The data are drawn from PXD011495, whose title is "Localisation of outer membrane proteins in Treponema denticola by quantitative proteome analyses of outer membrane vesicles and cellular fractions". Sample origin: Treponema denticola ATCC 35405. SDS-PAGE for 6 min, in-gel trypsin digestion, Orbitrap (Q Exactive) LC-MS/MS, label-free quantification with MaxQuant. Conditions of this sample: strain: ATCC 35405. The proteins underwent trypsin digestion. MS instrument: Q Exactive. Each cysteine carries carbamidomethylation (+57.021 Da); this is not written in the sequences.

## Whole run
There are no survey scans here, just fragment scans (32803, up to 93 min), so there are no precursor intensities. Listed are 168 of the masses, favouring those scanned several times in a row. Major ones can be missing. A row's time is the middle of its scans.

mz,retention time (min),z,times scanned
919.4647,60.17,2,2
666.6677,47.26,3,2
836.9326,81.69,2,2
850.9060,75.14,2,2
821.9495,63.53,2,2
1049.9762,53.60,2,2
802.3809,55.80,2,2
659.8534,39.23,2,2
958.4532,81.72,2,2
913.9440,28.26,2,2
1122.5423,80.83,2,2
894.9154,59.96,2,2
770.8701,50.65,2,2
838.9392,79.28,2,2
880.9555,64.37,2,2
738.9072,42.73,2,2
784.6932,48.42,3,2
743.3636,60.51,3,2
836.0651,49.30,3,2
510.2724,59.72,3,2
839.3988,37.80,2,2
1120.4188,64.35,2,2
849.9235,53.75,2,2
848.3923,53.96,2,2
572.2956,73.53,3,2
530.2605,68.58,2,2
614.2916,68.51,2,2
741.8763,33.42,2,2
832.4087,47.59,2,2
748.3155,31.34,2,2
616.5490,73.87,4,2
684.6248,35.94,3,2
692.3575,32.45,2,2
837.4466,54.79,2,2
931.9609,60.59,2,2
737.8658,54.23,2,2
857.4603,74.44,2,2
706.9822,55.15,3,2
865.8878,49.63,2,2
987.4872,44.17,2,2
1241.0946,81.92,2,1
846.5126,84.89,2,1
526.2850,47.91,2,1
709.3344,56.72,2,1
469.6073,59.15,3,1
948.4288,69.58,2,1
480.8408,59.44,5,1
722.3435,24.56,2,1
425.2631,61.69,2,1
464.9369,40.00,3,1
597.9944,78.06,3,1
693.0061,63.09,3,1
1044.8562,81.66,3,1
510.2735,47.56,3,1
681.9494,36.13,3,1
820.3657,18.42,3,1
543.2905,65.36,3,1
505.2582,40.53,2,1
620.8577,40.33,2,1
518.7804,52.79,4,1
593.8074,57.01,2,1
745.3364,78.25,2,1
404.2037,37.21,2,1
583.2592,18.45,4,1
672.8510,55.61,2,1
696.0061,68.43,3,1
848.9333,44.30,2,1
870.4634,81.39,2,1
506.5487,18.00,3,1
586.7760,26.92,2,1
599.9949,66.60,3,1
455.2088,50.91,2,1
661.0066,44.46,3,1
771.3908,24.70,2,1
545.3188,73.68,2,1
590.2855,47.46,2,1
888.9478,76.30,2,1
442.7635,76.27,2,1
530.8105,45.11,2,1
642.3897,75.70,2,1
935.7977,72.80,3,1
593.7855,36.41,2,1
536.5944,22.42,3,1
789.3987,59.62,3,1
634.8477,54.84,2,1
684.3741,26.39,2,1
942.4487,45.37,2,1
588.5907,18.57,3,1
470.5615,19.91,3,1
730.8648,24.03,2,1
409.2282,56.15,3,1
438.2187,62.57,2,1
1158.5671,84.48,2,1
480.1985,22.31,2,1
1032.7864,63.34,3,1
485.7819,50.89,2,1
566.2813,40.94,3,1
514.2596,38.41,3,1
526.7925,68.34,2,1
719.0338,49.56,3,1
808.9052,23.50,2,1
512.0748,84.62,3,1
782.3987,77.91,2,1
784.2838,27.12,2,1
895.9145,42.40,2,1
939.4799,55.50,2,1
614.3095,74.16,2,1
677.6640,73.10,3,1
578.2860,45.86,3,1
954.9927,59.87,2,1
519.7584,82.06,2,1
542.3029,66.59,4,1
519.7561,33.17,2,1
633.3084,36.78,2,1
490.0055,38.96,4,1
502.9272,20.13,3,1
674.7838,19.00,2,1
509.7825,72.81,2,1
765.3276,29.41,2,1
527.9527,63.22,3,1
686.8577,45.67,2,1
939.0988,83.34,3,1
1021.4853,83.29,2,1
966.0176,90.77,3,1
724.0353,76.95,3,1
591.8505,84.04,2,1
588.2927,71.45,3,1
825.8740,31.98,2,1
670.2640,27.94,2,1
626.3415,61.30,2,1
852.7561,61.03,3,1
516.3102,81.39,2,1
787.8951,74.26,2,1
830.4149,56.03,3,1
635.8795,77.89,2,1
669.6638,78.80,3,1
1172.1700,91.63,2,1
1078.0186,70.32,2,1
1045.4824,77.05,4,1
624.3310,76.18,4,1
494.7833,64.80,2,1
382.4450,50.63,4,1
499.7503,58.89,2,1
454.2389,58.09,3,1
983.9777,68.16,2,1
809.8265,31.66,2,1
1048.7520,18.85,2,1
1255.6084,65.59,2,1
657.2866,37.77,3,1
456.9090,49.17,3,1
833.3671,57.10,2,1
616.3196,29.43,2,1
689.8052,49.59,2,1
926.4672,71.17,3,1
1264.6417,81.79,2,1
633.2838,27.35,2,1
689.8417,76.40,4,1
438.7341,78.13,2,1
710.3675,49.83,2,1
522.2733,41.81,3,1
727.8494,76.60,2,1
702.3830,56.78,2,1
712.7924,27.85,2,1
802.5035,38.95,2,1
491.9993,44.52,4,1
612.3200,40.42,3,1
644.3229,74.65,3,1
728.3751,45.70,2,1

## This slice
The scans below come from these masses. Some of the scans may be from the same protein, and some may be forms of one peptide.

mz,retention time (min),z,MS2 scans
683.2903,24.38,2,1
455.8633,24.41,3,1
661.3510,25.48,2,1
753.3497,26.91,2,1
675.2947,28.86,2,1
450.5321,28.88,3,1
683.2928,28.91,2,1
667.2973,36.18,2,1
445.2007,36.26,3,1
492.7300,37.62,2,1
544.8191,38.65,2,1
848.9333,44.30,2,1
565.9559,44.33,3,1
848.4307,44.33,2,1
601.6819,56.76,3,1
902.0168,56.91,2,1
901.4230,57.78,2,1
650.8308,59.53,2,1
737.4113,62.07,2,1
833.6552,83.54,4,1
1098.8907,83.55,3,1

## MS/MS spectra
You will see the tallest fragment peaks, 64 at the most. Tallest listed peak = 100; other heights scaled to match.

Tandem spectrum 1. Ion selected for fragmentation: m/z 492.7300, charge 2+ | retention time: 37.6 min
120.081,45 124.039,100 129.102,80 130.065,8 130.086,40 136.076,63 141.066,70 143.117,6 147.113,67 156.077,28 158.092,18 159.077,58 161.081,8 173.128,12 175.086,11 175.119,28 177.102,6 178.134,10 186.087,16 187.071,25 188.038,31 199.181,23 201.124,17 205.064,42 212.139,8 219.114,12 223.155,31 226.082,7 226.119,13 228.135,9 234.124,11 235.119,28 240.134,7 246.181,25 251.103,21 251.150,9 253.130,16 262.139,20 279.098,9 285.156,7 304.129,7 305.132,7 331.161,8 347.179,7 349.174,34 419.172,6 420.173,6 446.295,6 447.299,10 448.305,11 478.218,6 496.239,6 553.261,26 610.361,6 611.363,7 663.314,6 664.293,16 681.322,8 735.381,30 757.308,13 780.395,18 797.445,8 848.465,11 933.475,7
Assignments: 120.081 imm F; 129.102 y(1)-H2O; 130.086 y(1)-NH3; 141.066 b(2)-CH4SO; 147.113 y(1); 205.064 b(2); 240.134 b(3)-CH4SO; 262.139 y(2); 285.156 internal VQG; 304.129 b(3); 331.161 y(3)-H2O; 349.174 y(3); 496.239 y(4); 553.261 y(5); 663.314 y(6)-H2O; 664.293 y(6)-NH3; 681.322 y(6); 780.395 y(7)
Best candidate: GM[Oxidation]VQGFSDK - good
Protein: Lipoprotein (TDE_0626, Q73Q18)

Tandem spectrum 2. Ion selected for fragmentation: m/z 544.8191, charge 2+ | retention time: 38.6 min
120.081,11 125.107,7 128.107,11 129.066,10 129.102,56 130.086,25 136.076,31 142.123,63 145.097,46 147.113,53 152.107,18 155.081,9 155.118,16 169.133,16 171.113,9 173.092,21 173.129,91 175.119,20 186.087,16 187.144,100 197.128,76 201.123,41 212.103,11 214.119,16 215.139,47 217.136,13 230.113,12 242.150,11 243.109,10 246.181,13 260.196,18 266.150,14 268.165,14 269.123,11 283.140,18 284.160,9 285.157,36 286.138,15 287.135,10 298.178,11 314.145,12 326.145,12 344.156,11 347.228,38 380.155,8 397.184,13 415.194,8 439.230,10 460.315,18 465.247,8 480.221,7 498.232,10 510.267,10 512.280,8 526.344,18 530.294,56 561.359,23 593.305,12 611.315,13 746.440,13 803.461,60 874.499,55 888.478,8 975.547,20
Assignments: 129.102 y(1)-H2O; 130.086 y(1)-NH3; 147.113 y(1); 186.087 internal AGG; 187.144 a(2); 197.128 b(2)-H2O; 212.103 internal TAG-H2O; 215.139 b(2); 230.113 internal TAG; 243.109 internal GGQ; 246.181 y(2); 268.165 b(3)-H2O; 269.123 internal GQT-H2O; 287.135 internal GQT; 314.145 internal AGGQ; 344.156 internal GGQT; 347.228 y(3); 460.315 y(4); 510.267 b(6)-H2O; 561.359 y(5); 611.315 b(7)-H2O; 746.440 y(7); 803.461 y(8); 874.499 y(9); 975.547 y(10)
Best candidate: ITAGGQTLTVK - firm
Protein: Lipoprotein (TDE_0626, Q73Q18)

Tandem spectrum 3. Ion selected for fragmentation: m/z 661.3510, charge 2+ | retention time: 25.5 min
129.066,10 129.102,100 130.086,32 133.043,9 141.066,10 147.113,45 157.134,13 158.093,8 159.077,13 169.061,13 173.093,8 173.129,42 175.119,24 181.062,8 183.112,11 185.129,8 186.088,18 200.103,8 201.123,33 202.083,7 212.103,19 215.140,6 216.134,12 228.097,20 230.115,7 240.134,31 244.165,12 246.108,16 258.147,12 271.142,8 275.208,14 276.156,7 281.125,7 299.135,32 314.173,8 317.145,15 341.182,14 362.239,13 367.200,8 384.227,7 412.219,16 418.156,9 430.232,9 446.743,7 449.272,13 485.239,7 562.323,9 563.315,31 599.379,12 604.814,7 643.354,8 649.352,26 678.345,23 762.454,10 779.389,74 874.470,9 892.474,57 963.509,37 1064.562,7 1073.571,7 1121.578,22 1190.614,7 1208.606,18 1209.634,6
Assignments: 129.102 y(1)-H2O; 130.086 y(1)-NH3; 141.066 internal GT-H2O; 147.113 y(1); 157.134 internal AL-CO; 159.077 internal GT; 173.093 internal TA; 173.129 a(2); 183.112 b(2)-H2O; 185.129 internal AL; 201.123 b(2); 202.083 internal NS; 212.103 internal GTA-H2O; 215.140 internal LT; 216.134 internal SK; 228.097 internal SGT-H2O; 230.115 internal GTA; 240.134 b(3)-H2O; 246.108 internal SGT; 258.147 b(3); 275.208 y(2); 317.145 internal SGTA; 341.182 b(4)-H2O; 362.239 y(3); 412.219 b(5)-H2O; 418.156 internal TDNS; 430.232 b(5); 446.743 y(8)²⁺; 449.272 y(4); 563.315 y(5); 604.814 y(12)²⁺; 678.345 y(6); 779.389 y(7); 874.470 y(8)-H2O; 892.474 y(8); 963.509 y(9); 1064.562 y(10); 1121.578 y(11); 1190.614 y(12)-H2O; 1208.606 y(12)
Best candidate: LSGTALTDNSSKK - firm
Protein: Lipoprotein (TDE_0626, Q73Q18)

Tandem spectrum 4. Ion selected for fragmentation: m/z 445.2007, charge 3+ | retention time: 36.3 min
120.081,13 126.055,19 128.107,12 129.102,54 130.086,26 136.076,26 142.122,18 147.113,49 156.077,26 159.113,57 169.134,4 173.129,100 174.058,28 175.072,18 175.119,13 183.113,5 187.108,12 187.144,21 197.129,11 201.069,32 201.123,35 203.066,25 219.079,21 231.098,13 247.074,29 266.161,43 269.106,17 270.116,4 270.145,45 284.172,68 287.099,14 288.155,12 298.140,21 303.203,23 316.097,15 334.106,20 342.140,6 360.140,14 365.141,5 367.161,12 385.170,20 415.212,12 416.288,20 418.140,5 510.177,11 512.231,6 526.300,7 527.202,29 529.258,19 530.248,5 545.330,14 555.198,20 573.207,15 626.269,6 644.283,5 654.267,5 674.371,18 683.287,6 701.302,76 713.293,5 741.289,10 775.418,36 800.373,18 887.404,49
Assignments: 129.102 y(1)-H2O; 130.086 y(1)-NH3; 147.113 y(1); 219.079 a(2); 247.074 b(2); 266.161 y(2)-H2O; 270.145 internal SIS-H2O; 284.172 y(2); 287.099 internal GDN; 288.155 internal SIS; 316.097 b(3)-H2O; 334.106 b(3); 415.212 y(3); 418.140 internal GDNM; 512.231 y(4)-NH3; 529.258 y(4); 626.269 y(5)-H2O; 644.283 y(5); 683.287 y(6)-H2O; 701.302 y(6); 800.373 y(7); 887.404 y(8)
Best candidate: MDSISVGDNMHK - firm
Protein: Lipoprotein (TDE_0626, Q73Q18)
Probably co-isolated: ITEEIGVK (2+), giving 303.203 y(3); 416.288 y(4); 545.330 y(5); 674.371 y(6); 775.418 y(7)

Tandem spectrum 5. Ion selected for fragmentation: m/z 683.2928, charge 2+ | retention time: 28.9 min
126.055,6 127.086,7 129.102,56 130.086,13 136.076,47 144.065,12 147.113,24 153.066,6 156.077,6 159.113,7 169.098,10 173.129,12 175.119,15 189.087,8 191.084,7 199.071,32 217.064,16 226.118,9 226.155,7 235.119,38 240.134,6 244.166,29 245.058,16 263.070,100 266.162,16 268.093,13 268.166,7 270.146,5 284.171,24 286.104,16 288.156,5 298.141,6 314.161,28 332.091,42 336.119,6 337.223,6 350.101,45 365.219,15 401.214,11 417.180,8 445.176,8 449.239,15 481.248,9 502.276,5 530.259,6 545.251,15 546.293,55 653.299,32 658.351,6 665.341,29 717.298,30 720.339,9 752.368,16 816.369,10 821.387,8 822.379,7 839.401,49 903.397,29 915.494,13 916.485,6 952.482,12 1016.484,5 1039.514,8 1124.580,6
Assignments: 129.102 y(1)-H2O; 130.086 y(1)-NH3; 147.113 y(1); 199.071 b(2)-CH4SO; 245.058 b(2)-H2O; 263.070 b(2); 266.162 y(2)-H2O; 270.146 internal SIS-H2O; 284.171 y(2); 286.104 b(3)-CH4SO; 288.156 internal SIS; 332.091 b(3)-H2O; 350.101 b(3); 445.176 b(4)-H2O; 481.248 y(4)-CH4SO; 545.251 y(4); 653.299 y(6)-CH4SO; 717.298 y(6); 752.368 y(7)-CH4SO; 816.369 y(7); 839.401 y(8)-CH4SO; 903.397 y(8); 952.482 y(9)-CH4SO; 1016.484 y(9); 1039.514 y(10)-CH4SO
Best candidate: M[Oxidation]DSISVGDNM[Oxidation]HK - firm
Protein: Lipoprotein (TDE_0626, Q73Q18)

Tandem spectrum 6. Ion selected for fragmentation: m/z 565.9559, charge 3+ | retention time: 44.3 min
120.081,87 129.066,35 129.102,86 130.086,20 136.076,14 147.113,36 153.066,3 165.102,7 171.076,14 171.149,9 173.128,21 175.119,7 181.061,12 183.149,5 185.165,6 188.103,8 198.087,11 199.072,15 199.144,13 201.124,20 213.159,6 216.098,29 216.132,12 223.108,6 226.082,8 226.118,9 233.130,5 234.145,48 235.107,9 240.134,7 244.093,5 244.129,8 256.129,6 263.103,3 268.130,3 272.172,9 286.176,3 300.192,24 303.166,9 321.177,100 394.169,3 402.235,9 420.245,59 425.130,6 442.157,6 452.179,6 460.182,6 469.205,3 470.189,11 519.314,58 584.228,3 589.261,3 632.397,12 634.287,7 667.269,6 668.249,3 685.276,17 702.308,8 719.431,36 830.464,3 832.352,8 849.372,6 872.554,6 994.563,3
Assignments: 120.081 imm F; 129.102 y(1)-H2O; 130.086 y(1)-NH3; 147.113 y(1); 171.149 internal VV-CO; 173.128 internal SI-CO; 185.165 internal IV-CO; 188.103 a(2); 198.087 b(2)-H2O; 199.072 b(2)-NH3; 199.144 internal VV; 201.124 internal SI; 213.159 internal IV; 216.098 b(2); 216.132 y(2)-H2O; 234.145 y(2); 235.107 internal DF-CO; 244.093 internal QD; 244.129 internal DK; 263.103 internal DF; 286.176 internal VVS; 300.192 internal SIV; 303.166 y(3)-H2O; 321.177 y(3); 402.235 y(4)-H2O; 420.245 y(4); 442.157 b(4)-NH3; 519.314 y(5); 632.397 y(6); 685.276 b(6)-NH3; 702.308 b(6); 719.431 y(7); 830.464 y(8)-NH3; 832.352 b(7)-NH3; 849.372 b(7); 994.563 y(9)
Best candidate: TNQDKDFQSIVVSSK - firm
Protein: Lipoprotein (TDE_0626, Q73Q18)

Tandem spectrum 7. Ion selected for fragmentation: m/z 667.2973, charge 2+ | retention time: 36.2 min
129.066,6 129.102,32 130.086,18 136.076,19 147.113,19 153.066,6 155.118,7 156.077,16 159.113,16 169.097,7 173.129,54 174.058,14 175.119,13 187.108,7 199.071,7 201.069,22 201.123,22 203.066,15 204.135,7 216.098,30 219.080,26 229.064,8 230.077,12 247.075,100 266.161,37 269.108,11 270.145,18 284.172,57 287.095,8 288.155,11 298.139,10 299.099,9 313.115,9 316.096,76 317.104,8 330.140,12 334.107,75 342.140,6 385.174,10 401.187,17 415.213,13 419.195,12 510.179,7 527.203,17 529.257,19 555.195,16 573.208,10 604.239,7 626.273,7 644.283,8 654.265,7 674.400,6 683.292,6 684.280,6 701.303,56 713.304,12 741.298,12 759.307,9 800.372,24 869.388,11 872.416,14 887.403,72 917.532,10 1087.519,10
The same neutral mass as scan 4, at another charge and at about the same time. Shared peaks include scan 4's y(1), y(2), y(3), y(4), y(5), y(6), y(7) and y(8).
Assignments: 129.102 y(1)-H2O; 130.086 y(1)-NH3; 147.113 y(1); 159.113 internal SV-CO; 169.097 internal SV-H2O; 173.129 internal SI-CO; 187.108 internal SV; 201.123 internal SI; 203.066 internal DS; 219.080 a(2); 229.064 b(2)-H2O; 230.077 internal DN; 247.075 b(2); 266.161 y(2)-H2O; 269.108 internal MH; 270.145 internal SIS-H2O; 284.172 y(2); 288.155 internal SIS; 316.096 b(3)-H2O; 334.107 b(3); 415.213 y(3); 529.257 y(4); 626.273 y(5)-H2O; 644.283 y(5); 683.292 y(6)-H2O; 684.280 y(6)-NH3; 701.303 y(6); 800.372 y(7); 869.388 y(8)-H2O; 887.403 y(8); 1087.519 y(10)
Best candidate: MDSISVGDNMHK - firm
Protein: Lipoprotein (TDE_0626, Q73Q18)

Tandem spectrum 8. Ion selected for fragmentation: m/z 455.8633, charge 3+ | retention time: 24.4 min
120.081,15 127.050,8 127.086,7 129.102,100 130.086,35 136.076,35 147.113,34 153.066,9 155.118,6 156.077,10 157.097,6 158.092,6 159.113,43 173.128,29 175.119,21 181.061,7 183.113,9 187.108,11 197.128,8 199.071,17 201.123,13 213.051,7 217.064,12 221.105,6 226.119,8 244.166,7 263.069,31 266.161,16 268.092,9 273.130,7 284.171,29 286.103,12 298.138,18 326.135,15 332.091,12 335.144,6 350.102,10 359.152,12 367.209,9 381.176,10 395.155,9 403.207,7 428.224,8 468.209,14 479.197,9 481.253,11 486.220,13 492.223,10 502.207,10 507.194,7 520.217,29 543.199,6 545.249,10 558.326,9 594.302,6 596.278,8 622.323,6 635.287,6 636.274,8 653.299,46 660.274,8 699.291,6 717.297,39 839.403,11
Same neutral mass as scan 5, in a different charge state, but 5 min earlier. Shared peaks include scan 5's b(2), b(3), y(1), y(2), y(4) and y(6).
Assignments: 129.102 y(1)-H2O; 130.086 y(1)-NH3; 147.113 y(1); 199.071 b(2)-CH4SO; 263.069 b(2); 266.161 y(2)-H2O; 273.130 y(4)²⁺; 284.171 y(2); 286.103 b(3)-CH4SO; 332.091 b(3)-H2O; 350.102 b(3); 359.152 y(6)²⁺; 367.209 y(3)-CH4SO; 481.253 y(4)-CH4SO; 486.220 b(5)-CH4SO; 545.249 y(4); 596.278 y(5)-CH4SO; 653.299 y(6)-CH4SO; 660.274 y(5); 699.291 y(6)-H2O; 717.297 y(6); 839.403 y(8)-CH4SO
Best candidate: M[Oxidation]DSISVGDNM[Oxidation]HK - firm
Protein: Lipoprotein (TDE_0626, Q73Q18)

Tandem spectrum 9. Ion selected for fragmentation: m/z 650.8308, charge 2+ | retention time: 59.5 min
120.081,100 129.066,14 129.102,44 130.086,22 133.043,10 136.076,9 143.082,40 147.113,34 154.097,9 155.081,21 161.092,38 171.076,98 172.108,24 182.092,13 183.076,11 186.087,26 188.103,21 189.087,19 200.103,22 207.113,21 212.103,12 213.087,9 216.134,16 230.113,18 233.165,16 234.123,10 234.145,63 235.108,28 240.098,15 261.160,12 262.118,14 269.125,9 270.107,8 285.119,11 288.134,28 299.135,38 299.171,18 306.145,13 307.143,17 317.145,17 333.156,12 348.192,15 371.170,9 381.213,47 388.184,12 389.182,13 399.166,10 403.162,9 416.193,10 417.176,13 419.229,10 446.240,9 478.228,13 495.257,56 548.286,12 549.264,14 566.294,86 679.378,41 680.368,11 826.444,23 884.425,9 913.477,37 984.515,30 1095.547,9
Assignments: 120.081 imm F; 129.102 y(1)-H2O; 130.086 y(1)-NH3; 147.113 y(1); 161.092 a(2); 171.076 b(2)-H2O; 172.108 internal QA-CO; 186.087 internal AN; 189.087 b(2); 200.103 internal QA; 207.113 internal SF-CO; 212.103 internal TQ-H2O; 216.134 y(2)-H2O; 230.113 internal TQ; 233.165 internal FI-CO; 234.123 internal NF-CO; 234.145 y(2); 235.108 internal SF; 261.160 internal FI; 262.118 internal NF; 288.134 internal ASF-H2O; 299.135 b(3)-H2O; 299.171 internal IAN; 306.145 internal ASF; 317.145 b(3); 333.156 internal ANF; 348.192 internal SFI; 381.213 y(3); 388.184 b(4); 419.229 internal ASFI; 446.240 internal FIAN; 478.228 y(4)-NH3; 495.257 y(4); 548.286 y(5)-H2O; 549.264 y(5)-NH3; 566.294 y(5); 679.378 y(6); 826.444 y(7); 913.477 y(8); 984.515 y(9); 1095.547 y(10)-NH3
Best candidate: STQASFIANFSK - firm
Protein: Lipoprotein (TDE_0626, Q73Q18)

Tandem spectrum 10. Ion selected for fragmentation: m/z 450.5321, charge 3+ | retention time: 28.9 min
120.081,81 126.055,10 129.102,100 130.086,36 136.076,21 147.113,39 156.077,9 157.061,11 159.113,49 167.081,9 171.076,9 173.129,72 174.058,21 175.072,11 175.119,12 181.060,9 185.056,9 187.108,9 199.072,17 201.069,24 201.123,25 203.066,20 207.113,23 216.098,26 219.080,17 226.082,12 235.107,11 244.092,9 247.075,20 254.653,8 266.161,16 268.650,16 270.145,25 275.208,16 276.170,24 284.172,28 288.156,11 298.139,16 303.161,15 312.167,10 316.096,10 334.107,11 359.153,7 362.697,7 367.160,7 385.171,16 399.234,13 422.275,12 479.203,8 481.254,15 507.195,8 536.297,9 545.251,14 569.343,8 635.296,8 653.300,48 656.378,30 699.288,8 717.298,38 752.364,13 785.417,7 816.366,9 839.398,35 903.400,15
Relative to scan 8, this peptide measures about 15.99 Da lighter. Shared peaks include scan 8's y(1), y(2), y(4), y(6) and y(6)²⁺. Moved by the same mass: that scan's b(2) to 247.075, b(3) to 334.107.
Assignments: 129.102 y(1)-H2O; 130.086 y(1)-NH3; 147.113 y(1); 219.080 a(2); 247.075 b(2); 266.161 y(2)-H2O; 284.172 y(2); 316.096 b(3)-H2O; 334.107 b(3); 359.153 y(6)²⁺; 481.254 y(4)-CH4SO; 545.251 y(4); 653.300 y(6)-CH4SO; 699.288 y(6)-H2O; 717.298 y(6); 752.364 y(7)-CH4SO; 816.366 y(7); 839.398 y(8)-CH4SO; 903.400 y(8)
Best candidate: MDSISVGDNM[Oxidation]HK - firm
Protein: Lipoprotein (TDE_0626, Q73Q18)
Probably co-isolated: NESFFKK (2+), giving 244.092 b(2); 275.208 y(2); 422.275 y(3); 569.343 y(4); 656.378 y(5); 785.417 y(6)

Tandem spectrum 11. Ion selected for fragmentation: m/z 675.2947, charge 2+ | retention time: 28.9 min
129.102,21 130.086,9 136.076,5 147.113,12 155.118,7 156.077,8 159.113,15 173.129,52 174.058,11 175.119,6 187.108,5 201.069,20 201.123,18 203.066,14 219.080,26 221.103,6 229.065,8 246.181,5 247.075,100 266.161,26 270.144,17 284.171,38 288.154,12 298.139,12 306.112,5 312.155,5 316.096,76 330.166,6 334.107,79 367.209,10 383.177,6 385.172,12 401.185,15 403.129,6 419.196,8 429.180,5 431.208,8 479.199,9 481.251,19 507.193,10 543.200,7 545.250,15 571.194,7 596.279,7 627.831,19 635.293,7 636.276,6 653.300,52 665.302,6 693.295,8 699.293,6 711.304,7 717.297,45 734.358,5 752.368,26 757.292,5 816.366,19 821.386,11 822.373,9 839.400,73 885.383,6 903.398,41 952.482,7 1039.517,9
The same neutral mass as scan 10, at another charge and at about the same time. The peaks in common include that scan's b(2), b(3), y(1), y(2), y(4), y(6), y(7) and y(8).
Assignments: 129.102 y(1)-H2O; 130.086 y(1)-NH3; 147.113 y(1); 159.113 internal SV-CO; 173.129 internal SI-CO; 187.108 internal SV; 201.123 internal SI; 203.066 internal DS; 219.080 a(2); 229.065 b(2)-H2O; 247.075 b(2); 266.161 y(2)-H2O; 270.144 internal SIS-H2O; 284.171 y(2); 288.154 internal SIS; 306.112 a(3); 316.096 b(3)-H2O; 334.107 b(3); 367.209 y(3)-CH4SO; 429.180 b(4)-H2O; 431.208 y(3); 481.251 y(4)-CH4SO; 545.250 y(4); 596.279 y(5)-CH4SO; 653.300 y(6)-CH4SO; 699.293 y(6)-H2O; 717.297 y(6); 752.368 y(7)-CH4SO; 816.366 y(7); 839.400 y(8)-CH4SO; 885.383 y(8)-H2O; 903.398 y(8); 952.482 y(9)-CH4SO; 1039.517 y(10)-CH4SO
Best candidate: MDSISVGDNM[Oxidation]HK - firm
Protein: Lipoprotein (TDE_0626, Q73Q18)

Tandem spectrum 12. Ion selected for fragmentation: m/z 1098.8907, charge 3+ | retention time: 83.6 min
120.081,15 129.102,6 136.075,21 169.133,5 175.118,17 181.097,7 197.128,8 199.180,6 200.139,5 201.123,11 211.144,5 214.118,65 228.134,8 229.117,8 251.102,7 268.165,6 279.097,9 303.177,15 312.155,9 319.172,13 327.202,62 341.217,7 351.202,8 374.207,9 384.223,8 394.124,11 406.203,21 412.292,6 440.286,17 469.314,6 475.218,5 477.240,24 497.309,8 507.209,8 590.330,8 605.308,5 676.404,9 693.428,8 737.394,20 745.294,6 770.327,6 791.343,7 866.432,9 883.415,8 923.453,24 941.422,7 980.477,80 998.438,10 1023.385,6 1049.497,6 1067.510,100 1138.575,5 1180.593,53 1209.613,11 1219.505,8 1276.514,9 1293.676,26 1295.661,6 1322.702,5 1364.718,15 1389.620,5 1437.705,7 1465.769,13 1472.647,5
Assignments: 120.081 imm F; 136.075 imm Y; 169.133 internal PV-CO; 175.118 y(1); 197.128 internal PV; 200.139 internal NI-CO; 201.123 internal IS; 214.118 b(2); 228.134 internal NI; 229.117 internal LD; 251.102 internal DY-CO; 268.165 internal LGP; 279.097 internal DY; 319.172 y(3); 327.202 b(3); 341.217 internal NIL; 394.124 internal DYD; 406.203 y(4); 412.292 a(4); 440.286 b(4); 469.314 a(5); 477.240 y(5); 497.309 b(5); 507.209 internal LDYD; 590.330 y(6); 676.404 b(7)-NH3; 693.428 b(7); 737.394 y(7); 866.432 y(8); 923.453 y(9); 980.477 y(10); 1049.497 y(11)-H2O; 1067.510 y(11); 1138.575 b(12); 1180.593 y(12); 1209.613 b(13); 1293.676 y(13); 1322.702 b(14); 1364.718 y(14); 1465.769 y(15)
Best candidate: VNILGPVSDGDAALDYDLTALISGGEFIASGSR picked at isotope +1 - firm
Protein: Lipoprotein (TDE_0626, Q73Q18)

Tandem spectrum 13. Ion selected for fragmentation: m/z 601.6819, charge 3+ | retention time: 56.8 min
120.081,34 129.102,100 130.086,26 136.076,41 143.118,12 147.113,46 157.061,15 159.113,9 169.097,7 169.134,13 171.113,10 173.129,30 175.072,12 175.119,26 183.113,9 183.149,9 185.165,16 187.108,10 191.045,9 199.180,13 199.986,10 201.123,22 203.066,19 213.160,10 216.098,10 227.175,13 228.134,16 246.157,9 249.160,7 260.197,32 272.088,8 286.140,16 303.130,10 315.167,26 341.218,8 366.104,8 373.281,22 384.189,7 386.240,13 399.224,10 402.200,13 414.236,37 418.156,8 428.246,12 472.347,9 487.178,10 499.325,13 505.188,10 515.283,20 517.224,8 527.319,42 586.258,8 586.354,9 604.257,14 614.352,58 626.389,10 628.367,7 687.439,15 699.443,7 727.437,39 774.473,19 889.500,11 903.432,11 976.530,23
Assignments: 129.102 y(1)-H2O; 130.086 y(1)-NH3; 147.113 y(1); 173.129 a(2); 183.113 b(2)-H2O; 201.123 b(2); 216.098 internal SGA; 228.134 internal GAV; 260.197 y(2); 286.140 internal GEV; 303.130 internal SSGA; 315.167 internal KGE; 341.218 internal GAVI; 373.281 y(3); 386.240 b(4); 399.224 internal GEVI; 414.236 internal VKGE; 472.347 y(4); 515.283 b(5); 586.354 a(6); 614.352 b(6); 687.439 y(7); 699.443 a(7); 727.437 b(7); 774.473 y(8); 889.500 y(9); 976.530 y(10)
Best candidate: TVKGEVIVSDSSGAVILK picked at isotope +1 - firm
Protein: Lipoprotein (TDE_0626, Q73Q18)

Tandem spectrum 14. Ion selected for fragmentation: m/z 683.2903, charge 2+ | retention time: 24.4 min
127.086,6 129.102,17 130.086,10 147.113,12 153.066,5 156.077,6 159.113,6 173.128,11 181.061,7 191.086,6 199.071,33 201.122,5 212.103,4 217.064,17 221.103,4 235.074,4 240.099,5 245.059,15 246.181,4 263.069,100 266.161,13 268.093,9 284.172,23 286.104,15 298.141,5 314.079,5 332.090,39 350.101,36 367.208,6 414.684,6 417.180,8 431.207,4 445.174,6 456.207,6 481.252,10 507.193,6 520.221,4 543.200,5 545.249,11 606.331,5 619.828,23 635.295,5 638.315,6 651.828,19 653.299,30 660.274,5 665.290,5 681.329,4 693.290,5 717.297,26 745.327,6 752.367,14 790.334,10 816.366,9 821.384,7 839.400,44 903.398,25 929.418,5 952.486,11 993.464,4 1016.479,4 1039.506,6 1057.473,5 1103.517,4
The same neutral mass as scan 8, in a different charge state and at about the same time. Recurring here: that scan's b(2), b(3), y(1), y(2), y(4), y(5) and y(6).
Assignments: 129.102 y(1)-H2O; 130.086 y(1)-NH3; 147.113 y(1); 173.128 internal SI-CO; 199.071 b(2)-CH4SO; 201.122 internal SI; 235.074 a(2); 245.059 b(2)-H2O; 263.069 b(2); 266.161 y(2)-H2O; 284.172 y(2); 286.104 b(3)-CH4SO; 332.090 b(3)-H2O; 350.101 b(3); 367.208 y(3)-CH4SO; 431.207 y(3); 445.174 b(4)-H2O; 481.252 y(4)-CH4SO; 545.249 y(4); 653.299 y(6)-CH4SO; 660.274 y(5); 717.297 y(6); 752.367 y(7)-CH4SO; 816.366 y(7); 839.400 y(8)-CH4SO; 903.398 y(8); 952.486 y(9)-CH4SO; 1016.479 y(9); 1103.517 y(10)
Best candidate: M[Oxidation]DSISVGDNM[Oxidation]HK - firm
Protein: Lipoprotein (TDE_0626, Q73Q18)

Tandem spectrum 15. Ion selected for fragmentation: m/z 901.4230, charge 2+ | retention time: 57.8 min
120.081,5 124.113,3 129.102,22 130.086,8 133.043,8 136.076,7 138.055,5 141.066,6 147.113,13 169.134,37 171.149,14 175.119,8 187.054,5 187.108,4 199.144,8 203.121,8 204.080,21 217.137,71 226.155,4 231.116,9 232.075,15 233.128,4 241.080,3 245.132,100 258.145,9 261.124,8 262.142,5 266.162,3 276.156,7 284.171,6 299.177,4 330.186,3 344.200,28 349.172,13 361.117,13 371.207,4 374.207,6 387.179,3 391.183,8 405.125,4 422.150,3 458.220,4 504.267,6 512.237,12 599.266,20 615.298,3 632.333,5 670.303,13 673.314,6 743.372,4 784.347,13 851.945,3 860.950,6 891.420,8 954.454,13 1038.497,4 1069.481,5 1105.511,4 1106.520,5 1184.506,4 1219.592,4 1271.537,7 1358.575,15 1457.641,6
Assignments: 129.102 y(1)-H2O; 130.086 y(1)-NH3; 136.076 imm Y; 147.113 y(1); 171.149 internal VV-CO; 187.108 internal VS; 199.144 internal VV; 203.121 internal MV-CO; 217.137 a(2); 231.116 internal MV; 245.132 b(2); 262.142 y(2); 330.186 internal MVV; 344.200 b(3); 349.172 y(3); 405.125 internal SSDD; 512.237 y(4); 599.266 y(5); 670.303 y(6); 784.347 y(7); 954.454 y(9); 1069.481 y(10); 1184.506 y(11); 1271.537 y(12); 1358.575 y(13); 1457.641 y(14)
Best candidate: IMVVSSDDGLNASYSDK picked at isotope +1 - firm
Protein: Lipoprotein (TDE_0626, Q73Q18)

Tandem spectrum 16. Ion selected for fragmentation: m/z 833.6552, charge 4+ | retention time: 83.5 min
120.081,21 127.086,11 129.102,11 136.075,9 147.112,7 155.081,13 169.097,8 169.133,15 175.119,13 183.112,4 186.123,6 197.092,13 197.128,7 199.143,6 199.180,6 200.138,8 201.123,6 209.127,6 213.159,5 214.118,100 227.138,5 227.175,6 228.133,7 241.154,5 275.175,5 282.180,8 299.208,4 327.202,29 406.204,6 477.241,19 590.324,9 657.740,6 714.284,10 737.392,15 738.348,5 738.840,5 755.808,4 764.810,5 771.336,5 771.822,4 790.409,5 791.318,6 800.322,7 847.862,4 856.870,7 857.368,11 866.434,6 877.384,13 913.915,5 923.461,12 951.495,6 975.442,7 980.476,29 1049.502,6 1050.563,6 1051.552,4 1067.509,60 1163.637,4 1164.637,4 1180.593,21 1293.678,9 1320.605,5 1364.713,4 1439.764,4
Assignments: 120.081 imm F; 127.086 internal GP-CO; 136.075 imm Y; 155.081 internal GP; 169.133 internal PV-CO; 175.119 y(1); 183.112 internal IS-H2O; 186.123 a(2); 197.092 b(2)-NH3; 197.128 internal PV; 199.180 internal IL-CO; 200.138 internal NI-CO; 201.123 internal IS; 214.118 b(2); 227.175 internal IL; 228.133 internal NI; 299.208 a(3); 327.202 b(3); 406.204 y(4); 477.241 y(5); 590.324 y(6); 737.392 y(7); 866.434 y(8); 923.461 y(9); 980.476 y(10); 1049.502 y(11)-H2O; 1067.509 y(11); 1180.593 y(12); 1293.678 y(13); 1364.713 y(14)
Best candidate: VNILGPVSDGDAALDYDLTALISGGEFIASGSR with a calcium ion in place of two protons (+37.947 Da); the site is not settled - tentative
Protein: Lipoprotein (TDE_0626, Q73Q18), if the peptide is right

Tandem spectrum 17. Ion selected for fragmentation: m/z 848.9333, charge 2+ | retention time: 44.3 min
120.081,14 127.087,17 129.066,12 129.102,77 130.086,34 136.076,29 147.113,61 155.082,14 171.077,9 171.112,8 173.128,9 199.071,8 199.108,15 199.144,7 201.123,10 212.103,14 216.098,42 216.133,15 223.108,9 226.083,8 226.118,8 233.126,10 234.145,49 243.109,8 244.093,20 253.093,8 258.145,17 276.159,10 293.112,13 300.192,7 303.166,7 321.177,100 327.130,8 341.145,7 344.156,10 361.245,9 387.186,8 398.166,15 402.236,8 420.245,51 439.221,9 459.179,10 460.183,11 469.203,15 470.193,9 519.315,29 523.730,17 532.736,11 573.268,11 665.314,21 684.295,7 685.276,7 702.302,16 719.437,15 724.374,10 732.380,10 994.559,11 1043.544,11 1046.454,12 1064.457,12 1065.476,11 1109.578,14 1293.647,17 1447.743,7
Assignments: 120.081 imm F; 129.102 y(1)-H2O; 130.086 y(1)-NH3; 147.113 y(1); 173.128 internal SI-CO; 199.071 b(2)-NH3; 199.144 internal VV; 201.123 internal SI; 216.098 b(2); 216.133 y(2)-H2O; 234.145 y(2); 243.109 internal NQ; 244.093 internal QD; 300.192 internal SIV; 303.166 y(3)-H2O; 321.177 y(3); 327.130 b(3)-NH3; 344.156 b(3); 402.236 y(4)-H2O; 420.245 y(4); 459.179 b(4); 519.315 y(5); 523.730 b(9)-H2O²⁺; 532.736 b(9)²⁺; 684.295 b(6)-H2O; 685.276 b(6)-NH3; 702.302 b(6); 719.437 y(7); 994.559 y(9); 1046.454 b(9)-H2O; 1064.457 b(9); 1109.578 y(10)
Best candidate: TNQDKDFQSIVVSSK picked at isotope +1 - firm
Protein: Lipoprotein (TDE_0626, Q73Q18)

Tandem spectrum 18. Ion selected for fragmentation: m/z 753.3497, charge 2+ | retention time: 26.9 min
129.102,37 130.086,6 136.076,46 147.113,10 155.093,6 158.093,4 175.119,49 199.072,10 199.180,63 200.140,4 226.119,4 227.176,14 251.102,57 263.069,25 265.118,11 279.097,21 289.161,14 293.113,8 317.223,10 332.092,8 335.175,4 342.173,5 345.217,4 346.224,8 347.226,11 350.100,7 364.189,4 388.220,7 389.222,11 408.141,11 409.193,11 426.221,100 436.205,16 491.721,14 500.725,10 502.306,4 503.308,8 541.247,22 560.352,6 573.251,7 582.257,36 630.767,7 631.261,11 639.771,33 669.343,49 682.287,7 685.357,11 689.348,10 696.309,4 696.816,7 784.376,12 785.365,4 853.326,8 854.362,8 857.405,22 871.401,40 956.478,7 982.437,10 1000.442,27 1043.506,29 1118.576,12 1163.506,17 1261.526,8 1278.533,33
Assignments: 136.076 imm Y; 158.093 y(1)-NH3; 175.119 y(1); 199.180 a(2); 227.176 b(2); 251.102 internal DY-CO; 265.118 internal YE-CO; 279.097 internal DY; 289.161 y(2); 293.113 internal YE; 408.141 internal DYE; 409.193 y(3)-NH3; 426.221 y(3); 436.205 y(7)²⁺; 491.721 y(8)-H2O²⁺; 500.725 y(8)²⁺; 541.247 y(4); 573.251 y(9)-H2O²⁺; 582.257 y(9)²⁺; 630.767 y(10)-H2O²⁺; 631.261 y(10)-NH3²⁺; 639.771 y(10)²⁺; 669.343 y(5); 696.309 y(11)²⁺; 696.816 y(11)²⁺ isotope; 784.376 y(6); 871.401 y(7); 982.437 y(8)-H2O; 1000.442 y(8); 1163.506 y(9); 1278.533 y(10)
Best candidate: LLDYESDKDHNR picked at isotope +1 - good
Protein: glutamate formimidoyltransferase (TDE_0296, Q73QZ7)

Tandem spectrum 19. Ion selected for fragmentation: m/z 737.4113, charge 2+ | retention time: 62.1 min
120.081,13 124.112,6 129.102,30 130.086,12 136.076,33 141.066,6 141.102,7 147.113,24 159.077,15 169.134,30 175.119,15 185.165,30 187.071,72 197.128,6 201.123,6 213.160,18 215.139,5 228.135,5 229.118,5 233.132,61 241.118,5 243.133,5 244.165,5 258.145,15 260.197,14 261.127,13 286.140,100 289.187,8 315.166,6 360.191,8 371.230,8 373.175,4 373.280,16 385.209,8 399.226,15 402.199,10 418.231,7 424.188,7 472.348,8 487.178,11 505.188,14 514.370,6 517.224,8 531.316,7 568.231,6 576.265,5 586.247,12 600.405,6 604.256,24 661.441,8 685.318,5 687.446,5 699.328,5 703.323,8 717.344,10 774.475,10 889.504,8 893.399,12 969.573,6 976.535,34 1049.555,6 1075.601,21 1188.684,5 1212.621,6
Assignments: 129.102 y(1)-H2O; 130.086 y(1)-NH3; 147.113 y(1); 159.077 a(2); 185.165 internal VI-CO; 187.071 b(2); 201.123 internal EV-CO; 213.160 internal VI; 228.135 internal GAV; 229.118 internal EV; 258.145 a(3); 260.197 y(2); 286.140 b(3); 315.166 internal SGAV; 371.230 a(4); 373.280 y(3); 399.226 b(4); 472.348 y(4); 600.405 y(6); 687.446 y(7); 774.475 y(8); 889.504 y(9); 976.535 y(10); 1075.601 y(11); 1188.684 y(12)
Best candidate: GEVIVSDSSGAVILK - firm
Protein: Lipoprotein (TDE_0626, Q73Q18)
Probably co-isolated: M[Oxidation]IYTSESLLEAAK (2+), giving 261.127 b(2); 289.187 y(3); 418.231 y(4); 424.188 b(3); 531.316 y(5)

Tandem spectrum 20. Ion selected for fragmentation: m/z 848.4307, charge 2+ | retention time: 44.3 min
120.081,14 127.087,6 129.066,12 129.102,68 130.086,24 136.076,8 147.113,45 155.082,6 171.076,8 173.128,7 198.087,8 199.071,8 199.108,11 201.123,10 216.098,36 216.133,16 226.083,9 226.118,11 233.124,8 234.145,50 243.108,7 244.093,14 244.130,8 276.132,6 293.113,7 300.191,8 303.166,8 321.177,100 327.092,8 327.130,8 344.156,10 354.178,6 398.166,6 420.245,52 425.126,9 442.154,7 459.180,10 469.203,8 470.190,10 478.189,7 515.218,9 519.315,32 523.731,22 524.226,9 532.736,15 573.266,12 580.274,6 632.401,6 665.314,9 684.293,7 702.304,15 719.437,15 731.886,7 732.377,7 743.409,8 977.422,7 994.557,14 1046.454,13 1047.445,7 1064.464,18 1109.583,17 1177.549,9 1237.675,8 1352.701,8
The same neutral mass as scan 6, at another charge and at about the same time. Shared peaks include scan 6's b(6), y(1), y(2), y(3), y(4), y(5), y(6) and y(9).
Assignments: 120.081 imm F; 129.102 y(1)-H2O; 130.086 y(1)-NH3; 147.113 y(1); 173.128 internal SI-CO; 198.087 b(2)-H2O; 199.071 b(2)-NH3; 201.123 internal SI; 216.098 b(2); 216.133 y(2)-H2O; 234.145 y(2); 243.108 internal NQ; 244.093 internal QD; 244.130 internal DK; 276.132 internal FQ; 300.191 internal SIV; 303.166 y(3)-H2O; 321.177 y(3); 327.130 b(3)-NH3; 344.156 b(3); 420.245 y(4); 442.154 b(4)-NH3; 459.180 b(4); 519.315 y(5); 523.731 b(9)-H2O²⁺; 524.226 b(9)-NH3²⁺; 532.736 b(9)²⁺; 580.274 b(10)-H2O²⁺; 632.401 y(6); 684.293 b(6)-H2O; 702.304 b(6); 731.886 y(13)-H2O²⁺; 732.377 y(13)-NH3²⁺; 994.557 y(9); 1046.454 b(9)-H2O; 1047.445 b(9)-NH3; 1064.464 b(9); 1109.583 y(10); 1177.549 b(10); 1237.675 y(11); 1352.701 y(12)
Best candidate: TNQDKDFQSIVVSSK - firm
Protein: Lipoprotein (TDE_0626, Q73Q18)

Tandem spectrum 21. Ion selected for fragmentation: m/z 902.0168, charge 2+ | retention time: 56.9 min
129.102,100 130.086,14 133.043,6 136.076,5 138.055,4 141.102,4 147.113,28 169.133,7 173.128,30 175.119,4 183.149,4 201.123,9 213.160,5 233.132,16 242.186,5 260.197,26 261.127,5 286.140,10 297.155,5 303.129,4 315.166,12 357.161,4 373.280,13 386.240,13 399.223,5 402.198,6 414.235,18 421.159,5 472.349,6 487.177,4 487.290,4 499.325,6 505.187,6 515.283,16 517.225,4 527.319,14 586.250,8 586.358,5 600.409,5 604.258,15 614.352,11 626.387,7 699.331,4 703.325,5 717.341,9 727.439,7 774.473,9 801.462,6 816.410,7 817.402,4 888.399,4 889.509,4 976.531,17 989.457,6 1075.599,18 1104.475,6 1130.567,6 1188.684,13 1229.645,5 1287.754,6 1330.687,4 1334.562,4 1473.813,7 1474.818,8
Assignments: 129.102 y(1)-H2O; 130.086 y(1)-NH3; 147.113 y(1); 173.128 a(2); 201.123 b(2); 213.160 internal VI; 242.186 y(2)-H2O; 260.197 y(2); 286.140 internal GEV; 297.155 internal KGE-H2O; 303.129 internal SSGA; 315.166 internal KGE; 373.280 y(3); 386.240 b(4); 399.223 internal GEVI; 414.235 internal VKGE; 472.349 y(4); 487.290 a(5); 515.283 b(5); 586.358 a(6); 600.409 y(6); 614.352 b(6); 727.439 b(7); 774.473 y(8); 801.462 y(16)²⁺; 976.531 y(10); 1075.599 y(11); 1188.684 y(12); 1287.754 y(13); 1330.687 b(14); 1473.813 y(15); 1474.818 y(15) isotope
Best candidate: TVKGEVIVSDSSGAVILK picked at isotope +1 - firm
Protein: Lipoprotein (TDE_0626, Q73Q18)

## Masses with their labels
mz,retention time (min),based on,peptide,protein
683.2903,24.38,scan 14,M[Oxidation]DSISVGDNM[Oxidation]HK,Lipoprotein (Q73Q18)
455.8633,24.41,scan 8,M[Oxidation]DSISVGDNM[Oxidation]HK,Lipoprotein (Q73Q18)
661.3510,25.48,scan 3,LSGTALTDNSSKK,Lipoprotein (Q73Q18)
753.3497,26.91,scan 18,LLDYESDKDHNR picked at isotope +1,glutamate formimidoyltransferase (Q73QZ7)
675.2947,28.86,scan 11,MDSISVGDNM[Oxidation]HK,Lipoprotein (Q73Q18)
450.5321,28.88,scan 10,MDSISVGDNM[Oxidation]HK,Lipoprotein (Q73Q18)
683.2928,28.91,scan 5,M[Oxidation]DSISVGDNM[Oxidation]HK,Lipoprotein (Q73Q18)
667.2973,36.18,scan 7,MDSISVGDNMHK,Lipoprotein (Q73Q18)
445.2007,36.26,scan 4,MDSISVGDNMHK,Lipoprotein (Q73Q18)
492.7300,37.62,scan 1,GM[Oxidation]VQGFSDK,Lipoprotein (Q73Q18)
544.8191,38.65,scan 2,ITAGGQTLTVK,Lipoprotein (Q73Q18)
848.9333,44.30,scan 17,TNQDKDFQSIVVSSK picked at isotope +1,Lipoprotein (Q73Q18)
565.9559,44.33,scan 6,TNQDKDFQSIVVSSK,Lipoprotein (Q73Q18)
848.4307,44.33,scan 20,TNQDKDFQSIVVSSK,Lipoprotein (Q73Q18)
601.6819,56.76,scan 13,TVKGEVIVSDSSGAVILK picked at isotope +1,Lipoprotein (Q73Q18)
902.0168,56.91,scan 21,TVKGEVIVSDSSGAVILK picked at isotope +1,Lipoprotein (Q73Q18)
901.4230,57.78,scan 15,IMVVSSDDGLNASYSDK picked at isotope +1,Lipoprotein (Q73Q18)
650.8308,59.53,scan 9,STQASFIANFSK,Lipoprotein (Q73Q18)
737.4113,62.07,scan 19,GEVIVSDSSGAVILK,Lipoprotein (Q73Q18)
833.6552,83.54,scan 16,VNILGPVSDGDAALDYDLTALISGGEFIASGSR with a calcium ion in place of two protons (+37.947 Da) (unlocalised) (only a guess),"Lipoprotein (Q73Q18), if the peptide is right"
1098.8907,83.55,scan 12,VNILGPVSDGDAALDYDLTALISGGEFIASGSR picked at isotope +1,Lipoprotein (Q73Q18)

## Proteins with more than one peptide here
- Scans 1, 2, 3, 4, 5, 6, 7, 8, 9, 10, 11, 12, 13, 14, 15, 17, 19, 20 and 21: 10 peptides of Lipoprotein (TDE_0626, Q73Q18). These scans cover residues 302-318, 325-337, 384-470 and 480-502 of its 504 residues. Scan 16 may belong here too.